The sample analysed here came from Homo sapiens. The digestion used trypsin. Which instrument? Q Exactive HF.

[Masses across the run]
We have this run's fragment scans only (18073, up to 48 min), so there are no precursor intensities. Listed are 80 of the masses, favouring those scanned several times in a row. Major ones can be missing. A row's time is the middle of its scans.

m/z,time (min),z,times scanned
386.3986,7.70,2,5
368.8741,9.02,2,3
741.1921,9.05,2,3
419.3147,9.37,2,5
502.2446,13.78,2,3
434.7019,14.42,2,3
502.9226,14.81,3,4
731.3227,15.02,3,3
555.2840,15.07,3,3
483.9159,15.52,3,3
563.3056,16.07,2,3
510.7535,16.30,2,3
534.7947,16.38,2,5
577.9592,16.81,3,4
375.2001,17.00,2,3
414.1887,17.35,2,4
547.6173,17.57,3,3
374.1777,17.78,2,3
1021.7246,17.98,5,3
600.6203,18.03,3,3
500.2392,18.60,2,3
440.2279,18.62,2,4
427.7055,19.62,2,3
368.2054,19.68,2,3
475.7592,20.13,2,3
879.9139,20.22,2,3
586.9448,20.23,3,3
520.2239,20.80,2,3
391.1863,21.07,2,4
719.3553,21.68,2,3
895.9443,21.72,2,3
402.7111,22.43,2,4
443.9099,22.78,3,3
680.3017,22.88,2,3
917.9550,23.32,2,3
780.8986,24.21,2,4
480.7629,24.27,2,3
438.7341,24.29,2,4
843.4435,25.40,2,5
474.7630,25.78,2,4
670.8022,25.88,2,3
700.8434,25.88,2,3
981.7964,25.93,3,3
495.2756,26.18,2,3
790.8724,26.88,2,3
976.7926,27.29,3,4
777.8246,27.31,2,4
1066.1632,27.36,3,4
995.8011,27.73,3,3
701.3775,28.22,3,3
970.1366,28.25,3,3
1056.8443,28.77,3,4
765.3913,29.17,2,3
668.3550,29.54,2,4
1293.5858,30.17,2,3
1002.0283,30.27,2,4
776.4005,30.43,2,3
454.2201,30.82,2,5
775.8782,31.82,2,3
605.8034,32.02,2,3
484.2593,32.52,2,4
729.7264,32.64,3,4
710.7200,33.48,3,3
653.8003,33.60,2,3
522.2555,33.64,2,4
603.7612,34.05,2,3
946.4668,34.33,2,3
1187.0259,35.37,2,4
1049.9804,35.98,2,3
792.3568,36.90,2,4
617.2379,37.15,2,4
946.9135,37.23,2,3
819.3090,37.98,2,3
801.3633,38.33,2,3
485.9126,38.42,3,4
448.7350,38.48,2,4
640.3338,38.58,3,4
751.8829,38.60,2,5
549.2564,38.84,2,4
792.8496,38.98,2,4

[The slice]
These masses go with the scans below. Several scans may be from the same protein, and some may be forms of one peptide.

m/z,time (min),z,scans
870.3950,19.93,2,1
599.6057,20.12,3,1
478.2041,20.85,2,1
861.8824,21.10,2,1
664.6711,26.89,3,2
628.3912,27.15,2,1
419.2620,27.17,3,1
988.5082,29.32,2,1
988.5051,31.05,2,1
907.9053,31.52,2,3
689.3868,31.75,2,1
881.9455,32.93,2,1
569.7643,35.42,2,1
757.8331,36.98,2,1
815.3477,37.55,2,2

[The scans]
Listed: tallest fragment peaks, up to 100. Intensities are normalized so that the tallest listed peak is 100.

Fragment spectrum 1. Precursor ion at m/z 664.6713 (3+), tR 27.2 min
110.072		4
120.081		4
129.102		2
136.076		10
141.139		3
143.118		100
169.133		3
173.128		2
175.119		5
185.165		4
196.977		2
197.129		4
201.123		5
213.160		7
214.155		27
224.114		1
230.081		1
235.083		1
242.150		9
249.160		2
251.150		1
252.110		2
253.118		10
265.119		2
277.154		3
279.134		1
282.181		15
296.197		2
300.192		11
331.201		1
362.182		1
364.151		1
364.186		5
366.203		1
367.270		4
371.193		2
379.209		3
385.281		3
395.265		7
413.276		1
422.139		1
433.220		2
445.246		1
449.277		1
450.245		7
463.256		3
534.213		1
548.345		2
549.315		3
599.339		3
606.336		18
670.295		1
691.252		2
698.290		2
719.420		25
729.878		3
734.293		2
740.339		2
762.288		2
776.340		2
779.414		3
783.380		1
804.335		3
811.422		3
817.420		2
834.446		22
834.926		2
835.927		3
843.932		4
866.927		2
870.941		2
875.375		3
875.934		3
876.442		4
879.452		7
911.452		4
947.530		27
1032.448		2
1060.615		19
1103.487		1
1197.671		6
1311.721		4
Top candidate: (cam)-IAEYM(ox)NHLIDIGVAGFR
Posterior probability: 85%
Protein: Alpha-amylase 1A (AMY1A, P0DUB6) (or a close relative)
Fragment matches:
110.072 → Imm-H
120.081 → Imm-F
136.076 → Imm-Y
143.118 → a1
175.119 → y1
214.155 → a2
224.114 → internal-NH-CO
242.150 → b2
251.150 → internal-HL
252.110 → internal-NH
362.182 → y3-NH3
364.151 → internal-AEY
371.193 → b3
379.209 → y3
433.220 → y4-NH3
450.245 → y4
549.315 → y5
599.339 → y11^2+
606.336 → y6
719.420 → y7
729.878 → y13^2+
817.420 → y8-NH3
834.446 → y8
843.932 → y15-CH4SO^2+
866.927 → y15-H2O^2+
875.934 → y15^2+
876.442 → y15^2+ isotope
879.452 → y16-CH4SO^2+
911.452 → y16^2+
947.530 → y9
1060.615 → y10
1197.671 → y11
1311.721 → y12

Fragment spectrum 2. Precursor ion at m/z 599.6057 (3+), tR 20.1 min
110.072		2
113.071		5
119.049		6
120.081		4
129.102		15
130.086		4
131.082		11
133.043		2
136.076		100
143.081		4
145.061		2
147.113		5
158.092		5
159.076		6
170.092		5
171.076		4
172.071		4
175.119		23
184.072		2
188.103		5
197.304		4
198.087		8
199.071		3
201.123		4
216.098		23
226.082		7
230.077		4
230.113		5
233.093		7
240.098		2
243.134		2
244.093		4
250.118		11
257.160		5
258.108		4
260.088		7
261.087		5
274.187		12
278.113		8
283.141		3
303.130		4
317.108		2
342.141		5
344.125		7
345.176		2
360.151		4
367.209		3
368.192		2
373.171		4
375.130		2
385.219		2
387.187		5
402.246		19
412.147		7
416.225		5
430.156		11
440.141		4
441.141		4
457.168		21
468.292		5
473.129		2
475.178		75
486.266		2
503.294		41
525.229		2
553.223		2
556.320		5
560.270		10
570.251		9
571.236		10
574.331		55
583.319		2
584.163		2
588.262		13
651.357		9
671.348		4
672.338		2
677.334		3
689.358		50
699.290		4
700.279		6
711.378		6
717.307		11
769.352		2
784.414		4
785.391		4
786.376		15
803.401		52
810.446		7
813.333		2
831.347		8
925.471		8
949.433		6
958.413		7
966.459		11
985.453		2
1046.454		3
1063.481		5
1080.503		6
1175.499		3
Top candidate: (cam)-TGSGDIENYNDATQVR
Posterior probability: 90%
Protein: Alpha-amylase 1A (AMY1A, P0DUB6) (or a close relative)
Fragment matches:
131.082 → a1
136.076 → Imm-Y
145.061 → internal-GS
158.092 → y1-NH3
159.076 → b1
175.119 → y1
188.103 → a2
198.087 → b2-H2O
216.098 → b2
226.082 → internal-EN-H2O
230.077 → internal-ND
230.113 → internal-TQ
243.134 → internal-IE
244.093 → internal-EN
250.118 → internal-NY-CO
257.160 → y2-NH3
260.088 → internal-SGD
274.187 → y2
278.113 → internal-NY
303.130 → b3
317.108 → internal-GSGD
342.141 → b4-H2O
360.151 → b4
373.171 → internal-SGDI
385.219 → y3-NH3
402.246 → y3
457.168 → b5-H2O
475.178 → b5
486.266 → y4-NH3
503.294 → y4
556.320 → y5-H2O
560.270 → a6
570.251 → b6-H2O
574.331 → y5
588.262 → b6
671.348 → y6-H2O
689.358 → y6
699.290 → b7-H2O
717.307 → b7
785.391 → y7-H2O
786.376 → y7-NH3
803.401 → y7
813.333 → b8-H2O
831.347 → b8
949.433 → y8-NH3
966.459 → y8
1063.481 → y9-NH3
1080.503 → y9

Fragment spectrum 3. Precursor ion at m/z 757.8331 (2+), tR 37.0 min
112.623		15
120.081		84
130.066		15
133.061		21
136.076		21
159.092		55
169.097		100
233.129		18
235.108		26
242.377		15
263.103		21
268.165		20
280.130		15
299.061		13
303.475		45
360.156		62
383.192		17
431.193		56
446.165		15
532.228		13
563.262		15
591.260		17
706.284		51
Top candidate: DFPAVPYSGWDFN
Posterior probability: 75%
Protein: Alpha-amylase 1A (AMY1A, P0DUB6) (or a close relative), if the peptide is right
Fragment matches:
120.081 → Imm-F
133.061 → y1
136.076 → Imm-Y
159.092 → Imm-W
169.097 → internal-PA
235.108 → a2
263.103 → b2
268.165 → internal-PAV
280.130 → y2
360.156 → b3
431.193 → b4
446.165 → internal-SGWD
591.260 → internal-PYSGW
706.284 → internal-PYSGWD

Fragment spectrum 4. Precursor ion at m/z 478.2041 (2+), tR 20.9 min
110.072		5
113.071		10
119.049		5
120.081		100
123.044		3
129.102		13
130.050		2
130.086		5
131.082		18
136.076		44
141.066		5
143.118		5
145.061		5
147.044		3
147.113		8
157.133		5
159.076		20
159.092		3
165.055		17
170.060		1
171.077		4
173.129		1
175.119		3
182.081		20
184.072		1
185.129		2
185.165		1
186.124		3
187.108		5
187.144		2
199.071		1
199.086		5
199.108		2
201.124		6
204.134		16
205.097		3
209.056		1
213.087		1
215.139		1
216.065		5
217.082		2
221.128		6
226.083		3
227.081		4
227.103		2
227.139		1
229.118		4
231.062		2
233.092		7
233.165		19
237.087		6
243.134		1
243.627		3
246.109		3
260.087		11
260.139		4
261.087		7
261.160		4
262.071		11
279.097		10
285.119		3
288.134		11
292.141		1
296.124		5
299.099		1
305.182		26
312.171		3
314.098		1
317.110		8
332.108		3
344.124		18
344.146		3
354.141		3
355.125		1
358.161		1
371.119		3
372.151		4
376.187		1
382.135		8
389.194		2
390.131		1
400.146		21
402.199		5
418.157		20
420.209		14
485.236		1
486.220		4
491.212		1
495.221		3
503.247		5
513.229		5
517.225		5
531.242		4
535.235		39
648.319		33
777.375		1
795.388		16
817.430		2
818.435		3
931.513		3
Top candidate: TGSGDIENY
Posterior probability: 99%
Protein: Alpha-amylase 1A (AMY1A, P0DUB6) (or a close relative)
Fragment matches:
131.082 → a2
136.076 → Imm-Y
141.066 → b2-H2O
159.076 → b2
182.081 → y1
246.109 → b3
260.087 → internal-SGD
279.097 → y2-NH3
285.119 → b4-H2O
296.124 → y2
317.110 → internal-GSGD
358.161 → internal-DIE
400.146 → b5-H2O
418.157 → b5
503.247 → a6
513.229 → b6-H2O
531.242 → b6

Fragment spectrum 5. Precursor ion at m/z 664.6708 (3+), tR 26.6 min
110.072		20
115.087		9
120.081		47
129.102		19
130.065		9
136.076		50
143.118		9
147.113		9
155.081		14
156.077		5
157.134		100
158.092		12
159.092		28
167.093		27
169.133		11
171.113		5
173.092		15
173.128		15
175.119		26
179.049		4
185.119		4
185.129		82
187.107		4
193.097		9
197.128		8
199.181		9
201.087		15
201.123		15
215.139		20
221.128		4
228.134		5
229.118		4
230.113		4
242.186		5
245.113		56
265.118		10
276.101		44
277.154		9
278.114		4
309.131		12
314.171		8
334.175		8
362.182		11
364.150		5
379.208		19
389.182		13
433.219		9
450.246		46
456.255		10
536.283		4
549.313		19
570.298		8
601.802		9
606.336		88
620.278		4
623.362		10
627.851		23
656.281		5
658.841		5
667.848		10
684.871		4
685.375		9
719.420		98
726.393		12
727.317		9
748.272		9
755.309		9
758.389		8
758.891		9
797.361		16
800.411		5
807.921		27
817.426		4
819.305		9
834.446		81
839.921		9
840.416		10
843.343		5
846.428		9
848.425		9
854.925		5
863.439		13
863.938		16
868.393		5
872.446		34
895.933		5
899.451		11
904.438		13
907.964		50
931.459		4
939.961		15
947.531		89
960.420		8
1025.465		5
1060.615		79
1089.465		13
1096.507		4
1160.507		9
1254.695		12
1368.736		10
Same precursor as scan 1. A modification may sit on another residue here, which would move the fragments between the two sites. The peaks in common include that scan's y3, y4, y5, y6, y7, y8, y9 and y10.
Top candidate: IAEYM(ox)NH(cam)LIDIGVAGFR
Posterior probability: 90%
Protein: Alpha-amylase 1A (AMY1A, P0DUB6) (or a close relative)
Fragment matches:
110.072 → Imm-H
120.081 → Imm-F
136.076 → Imm-Y
143.118 → internal-IG-CO
157.134 → a2
158.092 → y1-NH3
171.113 → internal-IG
173.092 → internal-AE-CO
175.119 → y1
185.129 → b2
201.087 → internal-AE
201.123 → internal-ID-CO
228.134 → internal-GVA
229.118 → internal-ID
309.131 → internal-NH(cam)
314.171 → b3
362.182 → y3-NH3
364.150 → internal-AEY
379.208 → y3
433.219 → y4-NH3
450.246 → y4
536.283 → internal-H(cam)LID
549.313 → y5
606.336 → y6
627.851 → y11^2+
684.871 → y12^2+
719.420 → y7
726.393 → y13-CH4SO^2+
758.389 → y13^2+
758.891 → y13^2+ isotope
807.921 → y14-CH4SO^2+
817.426 → y8-NH3
834.446 → y8
839.921 → y14^2+
840.416 → y14^2+ isotope
868.393 → b7-CH4SO
872.446 → y15-CH4SO^2+
895.933 → y15-NH3^2+
904.438 → y15^2+
907.964 → y16-CH4SO^2+
939.961 → y16^2+
947.531 → y9
1060.615 → y10
1254.695 → y11
1368.736 → y12

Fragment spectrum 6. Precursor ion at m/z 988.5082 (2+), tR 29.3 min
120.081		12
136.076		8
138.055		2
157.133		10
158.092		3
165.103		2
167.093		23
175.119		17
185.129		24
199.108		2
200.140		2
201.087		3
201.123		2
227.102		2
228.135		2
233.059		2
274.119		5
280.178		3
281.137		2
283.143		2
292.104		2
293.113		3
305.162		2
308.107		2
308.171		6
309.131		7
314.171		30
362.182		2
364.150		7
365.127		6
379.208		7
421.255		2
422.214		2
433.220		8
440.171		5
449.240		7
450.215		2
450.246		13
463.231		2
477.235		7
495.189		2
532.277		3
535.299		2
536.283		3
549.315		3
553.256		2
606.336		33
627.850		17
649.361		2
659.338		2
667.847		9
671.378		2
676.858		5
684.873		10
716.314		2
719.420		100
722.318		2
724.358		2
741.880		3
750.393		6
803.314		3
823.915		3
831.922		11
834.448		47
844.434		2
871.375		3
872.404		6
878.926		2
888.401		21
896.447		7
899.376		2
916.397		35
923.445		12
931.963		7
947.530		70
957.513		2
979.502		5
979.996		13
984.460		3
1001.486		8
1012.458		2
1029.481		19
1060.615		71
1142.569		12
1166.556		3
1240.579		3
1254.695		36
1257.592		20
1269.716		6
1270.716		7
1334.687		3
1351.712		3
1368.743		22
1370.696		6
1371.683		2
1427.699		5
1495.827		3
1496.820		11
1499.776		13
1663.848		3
Relative to scan 5, this peptide measures about 15.99 Da lighter. Recurring here: scan 5's y7, y8, y9, y10, y11, y11^2+, y12 and y12^2+. Shifted by that mass, divided by the ion's charge: that scan's y13^2+ to 750.393, y14^2+ to 831.922, y15^2+ to 896.447, y16^2+ to 931.963.
Top candidate: IAEYMNH(cam)LIDIGVAGFR
Posterior probability: 90%
Protein: Alpha-amylase 1A (AMY1A, P0DUB6) (or a close relative)
Fragment matches:
120.081 → Imm-F
136.076 → Imm-Y
157.133 → a2
158.092 → y1-NH3
175.119 → y1
185.129 → b2
201.087 → internal-AE
228.135 → internal-GVA
280.178 → internal-H(cam)L-CO
281.137 → internal-NH(cam)-CO
293.113 → internal-EY
305.162 → y2-NH3
308.171 → internal-H(cam)L
309.131 → internal-NH(cam)
314.171 → b3
362.182 → y3-NH3
364.150 → internal-AEY
379.208 → y3
421.255 → internal-H(cam)LI
422.214 → internal-NH(cam)L
433.220 → y4-NH3
440.171 → internal-MNH(cam)
449.240 → a4
450.246 → y4
477.235 → b4
495.189 → internal-AEYM
535.299 → internal-NH(cam)LI
536.283 → internal-H(cam)LID
549.315 → y5
553.256 → internal-MNH(cam)L
606.336 → y6
627.850 → y11^2+
684.873 → y12^2+
719.420 → y7
722.318 → b6
741.880 → y13-NH3^2+
750.393 → y13^2+
831.922 → y14^2+
834.448 → y8
888.401 → a7
896.447 → y15^2+
899.376 → b7-NH3
916.397 → b7
923.445 → y16-NH3^2+
931.963 → y16^2+
947.530 → y9
979.502 → p-H2O^2+
979.996 → p-NH3^2+
1001.486 → a8
1012.458 → b8-NH3
1029.481 → b8
1060.615 → y10
1142.569 → b9
1254.695 → y11
1257.592 → b10
1351.712 → y12-NH3
1368.743 → y12
1427.699 → b12
1499.776 → y13

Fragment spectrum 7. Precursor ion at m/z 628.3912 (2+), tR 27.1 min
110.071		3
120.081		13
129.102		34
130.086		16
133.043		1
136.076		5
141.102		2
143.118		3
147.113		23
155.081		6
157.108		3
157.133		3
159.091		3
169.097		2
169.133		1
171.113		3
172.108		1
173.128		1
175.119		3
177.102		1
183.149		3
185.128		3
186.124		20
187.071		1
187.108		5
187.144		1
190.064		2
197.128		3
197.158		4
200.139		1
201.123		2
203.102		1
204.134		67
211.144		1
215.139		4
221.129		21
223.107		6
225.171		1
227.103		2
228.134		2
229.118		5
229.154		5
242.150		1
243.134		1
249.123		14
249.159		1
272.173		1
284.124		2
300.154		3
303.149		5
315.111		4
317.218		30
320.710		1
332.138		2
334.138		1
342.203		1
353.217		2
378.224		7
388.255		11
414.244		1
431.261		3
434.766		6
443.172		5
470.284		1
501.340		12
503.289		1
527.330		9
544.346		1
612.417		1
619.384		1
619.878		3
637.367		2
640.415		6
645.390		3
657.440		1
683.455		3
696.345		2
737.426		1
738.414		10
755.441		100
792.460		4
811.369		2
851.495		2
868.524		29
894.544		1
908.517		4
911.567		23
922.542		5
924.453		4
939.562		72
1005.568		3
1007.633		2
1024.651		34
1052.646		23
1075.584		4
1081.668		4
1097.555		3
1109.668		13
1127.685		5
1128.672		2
Top candidate: RLSGLLDLALGK
Posterior probability: 99%
Protein: Alpha-amylase 1A (AMY1A, P0DUB6)
Fragment matches:
129.102 → y1-H2O
130.086 → y1-NH3
143.118 → internal-GL-CO
147.113 → y1
157.133 → internal-LA-CO
171.113 → internal-GL
173.128 → internal-LS-CO
185.128 → internal-LA
186.124 → y2-H2O
187.108 → y2-NH3
201.123 → internal-LS
204.134 → y2
229.118 → internal-LD
242.150 → internal-ALG
300.154 → internal-DLA
317.218 → y3
320.710 → b6^2+
342.203 → internal-LLD
378.224 → b7^2+
388.255 → y4
414.244 → b4
434.766 → b8^2+
470.284 → b9^2+
501.340 → y5
527.330 → b5
612.417 → a6
619.384 → p-H2O^2+
619.878 → p-NH3^2+
640.415 → b6
737.426 → b7-H2O
738.414 → b7-NH3
755.441 → b7
851.495 → b8-NH3
868.524 → b8
911.567 → a9
922.542 → b9-NH3
939.562 → b9
1024.651 → a10
1052.646 → b10
1081.668 → y11-H2O
1109.668 → b11

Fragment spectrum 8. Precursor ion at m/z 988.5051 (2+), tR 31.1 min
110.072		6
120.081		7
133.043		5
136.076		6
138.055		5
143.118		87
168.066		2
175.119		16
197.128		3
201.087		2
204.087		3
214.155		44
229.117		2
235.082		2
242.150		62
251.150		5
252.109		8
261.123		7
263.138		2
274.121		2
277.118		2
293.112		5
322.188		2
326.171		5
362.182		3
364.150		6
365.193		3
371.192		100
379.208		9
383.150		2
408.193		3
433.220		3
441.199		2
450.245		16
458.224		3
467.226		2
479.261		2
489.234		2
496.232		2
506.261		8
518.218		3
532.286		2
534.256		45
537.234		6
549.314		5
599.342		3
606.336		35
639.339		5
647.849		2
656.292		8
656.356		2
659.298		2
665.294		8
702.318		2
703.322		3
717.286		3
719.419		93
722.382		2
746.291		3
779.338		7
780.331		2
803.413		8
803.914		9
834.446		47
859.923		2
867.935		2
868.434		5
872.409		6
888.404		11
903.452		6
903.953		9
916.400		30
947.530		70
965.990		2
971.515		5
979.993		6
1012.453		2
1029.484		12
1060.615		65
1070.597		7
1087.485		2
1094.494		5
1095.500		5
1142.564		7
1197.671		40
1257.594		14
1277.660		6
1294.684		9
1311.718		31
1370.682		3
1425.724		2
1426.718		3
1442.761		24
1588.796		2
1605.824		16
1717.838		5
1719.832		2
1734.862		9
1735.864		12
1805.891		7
Same precursor as scan 6, but 2 min later. A modification may sit on another residue here, which would move the fragments between the two sites. The peaks in common include that scan's y3, y4, y5, y6, y7, y8, y9 and y10.
Top candidate: (cam)-IAEYMNHLIDIGVAGFR
Posterior probability: 90%
Protein: Alpha-amylase 1A (AMY1A, P0DUB6) (or a close relative)
Fragment matches:
110.072 → Imm-H
120.081 → Imm-F
136.076 → Imm-Y
143.118 → a1
175.119 → y1
201.087 → internal-AE
214.155 → a2
229.117 → internal-ID
242.150 → b2
251.150 → internal-HL
252.109 → internal-NH
293.112 → internal-EY
322.188 → y2
362.182 → y3-NH3
364.150 → internal-AEY
365.193 → internal-NHL
371.192 → b3
379.208 → y3
383.150 → internal-MNH
433.220 → y4-NH3
450.245 → y4
479.261 → internal-HLID
496.232 → internal-MNHL
506.261 → a4
532.286 → y5-NH3
534.256 → b4
549.314 → y5
599.342 → y11^2+
606.336 → y6
647.849 → y12-NH3^2+
656.356 → y12^2+
665.294 → b5
719.419 → y7
779.338 → b6
803.413 → y14^2+
803.914 → y14^2+ isotope
834.446 → y8
867.935 → y15^2+
888.404 → a7
903.452 → y16^2+
903.953 → y16^2+ isotope
916.400 → b7
947.530 → y9
979.993 → p-NH3^2+
1012.453 → b8-NH3
1029.484 → b8
1060.615 → y10
1142.564 → b9
1197.671 → y11
1257.594 → b10
1294.684 → y12-NH3
1311.718 → y12
1370.682 → b11
1425.724 → y13-NH3
1426.718 → y13-NH3 isotope
1442.761 → y13
1588.796 → y14-NH3
1605.824 → y14
1717.838 → y15-NH3
1734.862 → y15
1735.864 → y15 isotope
1805.891 → y16

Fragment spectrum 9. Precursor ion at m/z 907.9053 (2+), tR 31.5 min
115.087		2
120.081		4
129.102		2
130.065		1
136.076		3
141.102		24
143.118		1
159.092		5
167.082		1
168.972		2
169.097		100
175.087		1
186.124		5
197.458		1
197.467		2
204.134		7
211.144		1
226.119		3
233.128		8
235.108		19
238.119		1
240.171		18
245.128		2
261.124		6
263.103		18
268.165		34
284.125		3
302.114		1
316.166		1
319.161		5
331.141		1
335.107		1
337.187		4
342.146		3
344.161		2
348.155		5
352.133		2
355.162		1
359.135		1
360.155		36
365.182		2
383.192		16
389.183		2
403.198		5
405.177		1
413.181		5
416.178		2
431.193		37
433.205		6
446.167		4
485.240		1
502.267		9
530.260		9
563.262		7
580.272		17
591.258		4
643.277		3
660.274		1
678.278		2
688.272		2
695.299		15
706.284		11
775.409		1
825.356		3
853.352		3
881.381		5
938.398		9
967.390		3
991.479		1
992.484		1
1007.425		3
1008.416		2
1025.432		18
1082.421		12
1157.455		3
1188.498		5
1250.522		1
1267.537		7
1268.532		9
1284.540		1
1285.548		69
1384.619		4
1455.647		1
Top candidate: DFPAVPYSGWDFNDGK
Posterior probability: 99%
Protein: Alpha-amylase 1A (AMY1A, P0DUB6) (or a close relative)
Fragment matches:
120.081 → Imm-F
129.102 → y1-H2O
136.076 → Imm-Y
141.102 → internal-PA-CO
159.092 → Imm-W
169.097 → internal-PA
186.124 → y2-H2O
204.134 → y2
233.128 → internal-PY-CO
235.108 → a2
245.128 → internal-FP
261.124 → internal-PY
263.103 → b2
268.165 → internal-PAV
302.114 → internal-WD
316.166 → internal-FPA
319.161 → y3
331.141 → internal-SGW
342.146 → b3-H2O
348.155 → internal-PYS
359.135 → internal-GWD
360.155 → b3
403.198 → a4
405.177 → internal-PYSG
413.181 → b4-H2O
416.178 → y4-NH3
431.193 → b4
433.205 → y4
446.167 → internal-SGWD
502.267 → a5
530.260 → b5
580.272 → y5
591.258 → internal-PYSGW
643.277 → y11^2+
678.278 → y6-NH3
695.299 → y6
706.284 → internal-PYSGWD
881.381 → y7
938.398 → y8
1007.425 → y9-H2O
1025.432 → y9
1188.498 → y10
1267.537 → y11-H2O
1268.532 → y11-NH3
1285.548 → y11
1384.619 → y12
1455.647 → y13

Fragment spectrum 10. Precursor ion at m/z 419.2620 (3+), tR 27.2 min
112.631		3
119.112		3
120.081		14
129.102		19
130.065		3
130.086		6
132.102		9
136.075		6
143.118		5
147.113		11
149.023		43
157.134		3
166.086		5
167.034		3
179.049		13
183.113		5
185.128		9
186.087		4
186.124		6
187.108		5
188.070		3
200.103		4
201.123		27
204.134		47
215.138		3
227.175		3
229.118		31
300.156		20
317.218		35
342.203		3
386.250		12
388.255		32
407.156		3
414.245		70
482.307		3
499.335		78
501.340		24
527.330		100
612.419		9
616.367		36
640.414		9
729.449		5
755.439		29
Same neutral mass as scan 7, at another charge and at about the same time. The peaks in common include that scan's b5, b6, b7, y1, y2, y3, y4 and y5.
Top candidate: RLSGLLDLALGK
Posterior probability: 99%
Protein: Alpha-amylase 1A (AMY1A, P0DUB6)
Fragment matches:
129.102 → y1-H2O
130.086 → y1-NH3
147.113 → y1
157.134 → internal-LA-CO
183.113 → internal-LS-H2O
185.128 → internal-LA
186.124 → y2-H2O
187.108 → y2-NH3
201.123 → internal-LS
204.134 → y2
227.175 → internal-LL
229.118 → internal-LD
300.156 → internal-DLA
317.218 → y3
342.203 → internal-LLD
386.250 → a4
388.255 → y4
414.245 → b4
499.335 → a5
501.340 → y5
527.330 → b5
612.419 → a6
616.367 → y6
640.414 → b6
729.449 → y7
755.439 → b7

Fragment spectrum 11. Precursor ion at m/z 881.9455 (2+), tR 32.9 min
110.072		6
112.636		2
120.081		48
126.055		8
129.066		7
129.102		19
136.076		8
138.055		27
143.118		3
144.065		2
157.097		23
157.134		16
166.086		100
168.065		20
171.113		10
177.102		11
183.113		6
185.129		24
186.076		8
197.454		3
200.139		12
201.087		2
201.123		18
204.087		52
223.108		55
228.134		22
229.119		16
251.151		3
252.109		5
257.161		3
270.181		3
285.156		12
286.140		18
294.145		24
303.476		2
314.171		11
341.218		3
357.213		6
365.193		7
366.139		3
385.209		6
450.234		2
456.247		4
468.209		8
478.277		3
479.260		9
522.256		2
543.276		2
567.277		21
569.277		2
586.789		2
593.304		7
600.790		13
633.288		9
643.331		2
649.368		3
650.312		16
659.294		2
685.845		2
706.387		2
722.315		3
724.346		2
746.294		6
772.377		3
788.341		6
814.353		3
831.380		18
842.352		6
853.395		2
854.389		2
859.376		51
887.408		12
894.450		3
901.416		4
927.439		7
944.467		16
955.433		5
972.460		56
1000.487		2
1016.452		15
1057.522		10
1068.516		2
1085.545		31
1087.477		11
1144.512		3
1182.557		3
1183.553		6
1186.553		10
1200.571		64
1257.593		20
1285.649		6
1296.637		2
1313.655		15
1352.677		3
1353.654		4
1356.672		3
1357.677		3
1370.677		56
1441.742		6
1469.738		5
Relative to scan 6, this peptide measures about 213.13 Da lighter. The peaks in common include that scan's b2, b3 and b6. Moved by the same mass: scan 6's y3 to 166.086 (y1 here).
Top candidate: IAEYMNHLIDIGVAGF
Posterior probability: 99%
Protein: Alpha-amylase 1A (AMY1A, P0DUB6) (or a close relative)
Fragment matches:
110.072 → Imm-H
120.081 → Imm-F
129.066 → internal-AG
129.102 → internal-GV-CO
136.076 → Imm-Y
143.118 → internal-IG-CO
157.097 → internal-GV
157.134 → a2
166.086 → y1
171.113 → internal-IG
185.129 → b2
201.087 → internal-AE
201.123 → internal-ID-CO
223.108 → y2
228.134 → internal-GVA
229.119 → internal-ID
251.151 → internal-HL
252.109 → internal-NH
270.181 → internal-IGV
285.156 → internal-GVAG
286.140 → internal-DIG
294.145 → y3
314.171 → b3
341.218 → internal-IGVA
365.193 → internal-NHL
385.209 → internal-DIGV
450.234 → y5
478.277 → internal-NHLI
479.260 → internal-HLID
543.276 → b9^2+
600.790 → b10^2+
685.845 → b12^2+
722.315 → b6
831.380 → a7
842.352 → b7-NH3
859.376 → b7
944.467 → a8
955.433 → b8-NH3
972.460 → b8
1068.516 → b9-NH3
1085.545 → b9
1182.557 → b10-H2O
1183.553 → b10-NH3
1200.571 → b10
1296.637 → b11-NH3
1313.655 → b11
1352.677 → b12-H2O
1353.654 → b12-NH3
1370.677 → b12
1441.742 → a13
1469.738 → b13

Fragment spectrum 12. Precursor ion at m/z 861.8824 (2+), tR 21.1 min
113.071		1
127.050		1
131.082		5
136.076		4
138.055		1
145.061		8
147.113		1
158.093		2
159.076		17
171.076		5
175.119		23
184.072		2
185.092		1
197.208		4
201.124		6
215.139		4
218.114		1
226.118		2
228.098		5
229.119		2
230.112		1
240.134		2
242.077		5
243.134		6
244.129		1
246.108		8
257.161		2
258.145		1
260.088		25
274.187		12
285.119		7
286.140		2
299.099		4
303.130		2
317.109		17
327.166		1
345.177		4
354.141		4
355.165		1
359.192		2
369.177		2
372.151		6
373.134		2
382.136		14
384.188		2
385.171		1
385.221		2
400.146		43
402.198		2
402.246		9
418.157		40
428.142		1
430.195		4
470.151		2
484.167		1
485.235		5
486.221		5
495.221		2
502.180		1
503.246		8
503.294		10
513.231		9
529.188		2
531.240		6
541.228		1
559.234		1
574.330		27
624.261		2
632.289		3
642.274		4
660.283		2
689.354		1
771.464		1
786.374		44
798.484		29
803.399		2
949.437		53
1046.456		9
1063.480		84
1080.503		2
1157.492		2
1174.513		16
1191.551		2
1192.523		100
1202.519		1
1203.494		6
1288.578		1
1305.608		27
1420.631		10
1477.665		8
Compared with scan 2, the neutral mass is about 74.05 Da lighter. The peaks in common include that scan's y1, y2, y3, y4, y5 and y6.
Top candidate: TGSGDIENYN(-nh3)DATQVR
Posterior probability: 75%
Protein: Alpha-amylase 1A (AMY1A, P0DUB6) (or a close relative), if the peptide is right
Fragment matches:
127.050 → internal-GS-H2O
131.082 → a2
136.076 → Imm-Y
145.061 → internal-GS
158.093 → y1-NH3
159.076 → b2
175.119 → y1
201.124 → internal-DI-CO
215.139 → internal-IE-CO
218.114 → a3
228.098 → b3-H2O
229.119 → internal-DI
230.112 → internal-TQ
242.077 → internal-SGD-H2O
243.134 → internal-IE
246.108 → b3
257.161 → y2-NH3
260.088 → internal-SGD
274.187 → y2
285.119 → b4-H2O
286.140 → internal-GDI
303.130 → b4
317.109 → internal-GSGD
385.221 → y3-NH3
400.146 → b5-H2O
402.246 → y3
418.157 → b5
503.246 → a6
503.294 → y4
513.231 → b6-H2O
531.240 → b6
574.330 → y5
632.289 → a7
642.274 → b7-H2O
660.283 → b7
689.354 → y6
786.374 → y7
949.437 → y8
1046.456 → y9-NH3
1063.480 → y9
1174.513 → y10-H2O
1192.523 → y10
1288.578 → y11-NH3
1305.608 → y11
1420.631 → y12
1477.665 → y13

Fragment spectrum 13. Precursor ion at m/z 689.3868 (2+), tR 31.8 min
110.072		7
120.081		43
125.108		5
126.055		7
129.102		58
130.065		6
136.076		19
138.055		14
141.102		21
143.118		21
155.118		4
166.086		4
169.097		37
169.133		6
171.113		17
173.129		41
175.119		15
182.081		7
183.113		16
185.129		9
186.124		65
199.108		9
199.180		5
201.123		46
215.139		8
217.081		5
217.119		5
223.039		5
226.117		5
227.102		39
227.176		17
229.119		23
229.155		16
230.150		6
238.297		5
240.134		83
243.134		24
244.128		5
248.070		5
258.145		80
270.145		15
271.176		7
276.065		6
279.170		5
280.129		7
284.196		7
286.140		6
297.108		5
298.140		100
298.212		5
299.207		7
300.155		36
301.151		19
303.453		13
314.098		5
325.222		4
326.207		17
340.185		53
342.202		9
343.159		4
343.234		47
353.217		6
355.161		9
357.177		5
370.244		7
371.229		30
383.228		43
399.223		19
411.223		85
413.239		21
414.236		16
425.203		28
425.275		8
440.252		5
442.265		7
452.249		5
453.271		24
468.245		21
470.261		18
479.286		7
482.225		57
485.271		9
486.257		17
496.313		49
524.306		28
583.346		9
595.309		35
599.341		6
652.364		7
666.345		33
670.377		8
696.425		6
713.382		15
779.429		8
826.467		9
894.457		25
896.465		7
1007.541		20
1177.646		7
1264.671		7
Top candidate: LSGLLDLALGKDY
Posterior probability: 99%
Protein: Alpha-amylase 1A (AMY1A, P0DUB6)
Fragment matches:
136.076 → Imm-Y
173.129 → a2
182.081 → y1
183.113 → b2-H2O
201.123 → b2
230.150 → a3
240.134 → b3-H2O
258.145 → b3
284.196 → internal-GLL
297.108 → y2
298.212 → internal-LAL
299.207 → internal-LGK
300.155 → internal-DLA
301.151 → internal-GKD
342.202 → internal-LLD
343.234 → a4
353.217 → b4-H2O
370.244 → internal-ALGK
371.229 → b4
399.223 → internal-GLLD
413.239 → internal-LDLA
414.236 → internal-LGKD
425.203 → y3
482.225 → y4
595.309 → y5
599.341 → b6
666.345 → y6
779.429 → y7
894.457 → y8
1007.541 → y9
1177.646 → y11
1264.671 → y12

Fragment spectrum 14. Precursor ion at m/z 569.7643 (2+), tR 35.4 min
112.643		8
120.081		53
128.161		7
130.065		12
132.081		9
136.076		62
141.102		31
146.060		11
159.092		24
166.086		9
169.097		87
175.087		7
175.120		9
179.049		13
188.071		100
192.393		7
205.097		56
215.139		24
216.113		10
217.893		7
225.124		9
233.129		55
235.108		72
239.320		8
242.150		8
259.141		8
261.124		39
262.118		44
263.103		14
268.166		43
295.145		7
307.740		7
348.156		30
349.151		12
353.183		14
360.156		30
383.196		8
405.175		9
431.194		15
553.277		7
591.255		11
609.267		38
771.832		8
Against scan 9, this peptide measures about 676.28 Da lighter. The peaks in common include that scan's b2, b3 and b4. Shifted by that mass: scan 9's y7 to 205.097 (y1 here), y8 to 262.118 (y2 here), y9 to 349.151 (y3 here), y11 to 609.267 (y5 here).
Top candidate: DFPAVPYSGW
Posterior probability: 99%
Protein: Alpha-amylase 1A (AMY1A, P0DUB6) (or a close relative)
Fragment matches:
120.081 → Imm-F
136.076 → Imm-Y
141.102 → internal-PA-CO
159.092 → Imm-W
169.097 → internal-PA
205.097 → y1
233.129 → internal-PY-CO
235.108 → a2
261.124 → internal-PY
262.118 → y2
263.103 → b2
268.166 → internal-PAV
348.156 → internal-PYS
349.151 → y3
360.156 → b3
405.175 → internal-PYSG
431.194 → b4
591.255 → y5-H2O
609.267 → y5

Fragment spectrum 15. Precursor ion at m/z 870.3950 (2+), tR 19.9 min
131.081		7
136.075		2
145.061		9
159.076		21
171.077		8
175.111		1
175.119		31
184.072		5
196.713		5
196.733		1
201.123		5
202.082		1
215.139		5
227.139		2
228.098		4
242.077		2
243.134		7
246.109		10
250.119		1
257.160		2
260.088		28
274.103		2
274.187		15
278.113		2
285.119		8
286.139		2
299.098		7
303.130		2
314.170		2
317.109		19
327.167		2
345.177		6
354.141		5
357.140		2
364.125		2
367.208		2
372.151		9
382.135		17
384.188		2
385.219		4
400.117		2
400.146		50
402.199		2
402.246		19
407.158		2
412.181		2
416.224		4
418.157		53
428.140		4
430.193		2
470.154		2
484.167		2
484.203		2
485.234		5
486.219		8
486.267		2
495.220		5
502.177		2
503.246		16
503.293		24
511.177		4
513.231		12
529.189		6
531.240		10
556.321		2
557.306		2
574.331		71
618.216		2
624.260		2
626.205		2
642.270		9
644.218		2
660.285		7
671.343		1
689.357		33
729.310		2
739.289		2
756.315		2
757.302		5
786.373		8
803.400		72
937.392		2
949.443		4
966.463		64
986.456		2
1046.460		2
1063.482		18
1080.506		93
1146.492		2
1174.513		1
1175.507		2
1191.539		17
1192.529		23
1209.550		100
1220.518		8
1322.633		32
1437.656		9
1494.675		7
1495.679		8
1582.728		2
Relative to scan 2, the neutral mass is about 57.02 Da lighter. Recurring here: that scan's y2, y3, y4, y5, y6, y7, y8 and y9. Shifted by that mass: scan 2's b2 to 159.076, b3 to 246.109, b4 to 303.130, b5 to 418.157, b6 to 531.240.
Top candidate: TGSGDIENYNDATQVR
Posterior probability: 99%
Protein: Alpha-amylase 1A (AMY1A, P0DUB6) (or a close relative)
Fragment matches:
131.081 → a2
136.075 → Imm-Y
145.061 → internal-GS
159.076 → b2
175.119 → y1
184.072 → internal-GSG-H2O
202.082 → internal-GSG
215.139 → internal-IE-CO
228.098 → b3-H2O
242.077 → internal-SGD-H2O
243.134 → internal-IE
246.109 → b3
250.119 → internal-NY-CO
257.160 → y2-NH3
260.088 → internal-SGD
274.187 → y2
278.113 → internal-NY
285.119 → b4-H2O
286.139 → internal-GDI
303.130 → b4
317.109 → internal-GSGD
385.219 → y3-NH3
400.146 → b5-H2O
402.246 → y3
407.158 → internal-ENY
418.157 → b5
486.267 → y4-NH3
503.246 → a6
503.293 → y4
513.231 → b6-H2O
531.240 → b6
556.321 → y5-H2O
557.306 → y5-NH3
574.331 → y5
642.270 → b7-H2O
660.285 → b7
671.343 → y6-H2O
689.357 → y6
756.315 → b8-H2O
757.302 → b8-NH3
786.373 → y7-NH3
803.400 → y7
937.392 → b9
949.443 → y8-NH3
966.463 → y8
1063.482 → y9-NH3
1080.506 → y9
1191.539 → y10-H2O
1192.529 → y10-NH3
1209.550 → y10
1322.633 → y11
1437.656 → y12
1494.675 → y13
1495.679 → y13 isotope

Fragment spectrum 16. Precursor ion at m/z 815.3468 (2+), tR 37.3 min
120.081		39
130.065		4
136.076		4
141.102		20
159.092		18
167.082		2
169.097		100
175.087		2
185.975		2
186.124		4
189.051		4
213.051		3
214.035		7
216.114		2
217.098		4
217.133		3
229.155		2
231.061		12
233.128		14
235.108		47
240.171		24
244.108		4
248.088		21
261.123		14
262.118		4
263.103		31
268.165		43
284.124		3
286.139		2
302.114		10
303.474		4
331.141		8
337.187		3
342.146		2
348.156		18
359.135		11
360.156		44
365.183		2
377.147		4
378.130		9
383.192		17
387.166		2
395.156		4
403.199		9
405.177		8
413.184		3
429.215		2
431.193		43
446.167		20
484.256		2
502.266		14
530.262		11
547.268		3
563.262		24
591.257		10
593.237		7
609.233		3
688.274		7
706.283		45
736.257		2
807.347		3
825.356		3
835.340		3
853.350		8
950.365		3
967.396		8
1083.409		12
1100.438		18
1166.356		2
Relative to scan 9, this peptide measures about 185.12 Da lighter. Recurring here: that scan's b2, b3, b4 and b5. Moved by the same mass: scan 9's y4 to 248.088 (y2 here), y5 to 395.156 (y3 here), y11 to 1100.438 (y9 here).
Top candidate: DFPAVPYSGWDFND
Posterior probability: 85%
Protein: Alpha-amylase 1A (AMY1A, P0DUB6) (or a close relative)
Fragment matches:
120.081 → Imm-F
136.076 → Imm-Y
159.092 → Imm-W
231.061 → y2-NH3
235.108 → a2
248.088 → y2
263.103 → b2
268.165 → internal-PAV
331.141 → internal-SGW
342.146 → b3-H2O
348.156 → internal-PYS
359.135 → internal-GWD
360.156 → b3
377.147 → y3-H2O
378.130 → y3-NH3
395.156 → y3
403.199 → a4
405.177 → internal-PYSG
413.184 → b4-H2O
431.193 → b4
446.167 → internal-SGWD
502.266 → a5
530.262 → b5
591.257 → internal-PYSGW
706.283 → internal-PYSGWD
736.257 → y6-NH3
1083.409 → y9-NH3
1100.438 → y9

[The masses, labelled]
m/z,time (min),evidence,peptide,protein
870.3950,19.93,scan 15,TGSGDIENYNDATQVR,AMY1A (or a close relative)
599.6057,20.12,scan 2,(cam)-TGSGDIENYNDATQVR,AMY1A (or a close relative)
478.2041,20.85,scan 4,TGSGDIENY,AMY1A (or a close relative)
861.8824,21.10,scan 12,TGSGDIENYN(-nh3)DATQVR (uncertain),"AMY1A (or a close relative), if the peptide is right"
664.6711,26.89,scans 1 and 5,IAEYM(ox)NH(cam)LIDIGVAGFR,AMY1A (or a close relative)
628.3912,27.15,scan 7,RLSGLLDLALGK,AMY1A
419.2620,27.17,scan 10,RLSGLLDLALGK,AMY1A
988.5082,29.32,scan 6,IAEYMNH(cam)LIDIGVAGFR,AMY1A (or a close relative)
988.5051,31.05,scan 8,(cam)-IAEYMNHLIDIGVAGFR,AMY1A (or a close relative)
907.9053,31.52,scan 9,DFPAVPYSGWDFNDGK,AMY1A (or a close relative)
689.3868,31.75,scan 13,LSGLLDLALGKDY,AMY1A
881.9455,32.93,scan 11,IAEYMNHLIDIGVAGF,AMY1A (or a close relative)
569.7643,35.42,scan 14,DFPAVPYSGW,AMY1A (or a close relative)
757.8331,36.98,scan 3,DFPAVPYSGWDFN (uncertain),"AMY1A (or a close relative), if the peptide is right"
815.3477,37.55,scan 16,DFPAVPYSGWDFND,AMY1A (or a close relative)

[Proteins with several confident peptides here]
- Scans 1, 2, 4, 5, 6, 7, 8, 9, 10, 11, 13, 14, 15 and 16: 9 peptides of Alpha-amylase 1A (AMY1A, P0DUB6). These scans cover residues 140-155, 158-173, 176-189 and 194-210 of its 511 residues. 7 of the peptides could also come from a close relative. Scans 3 and 12 may belong here too.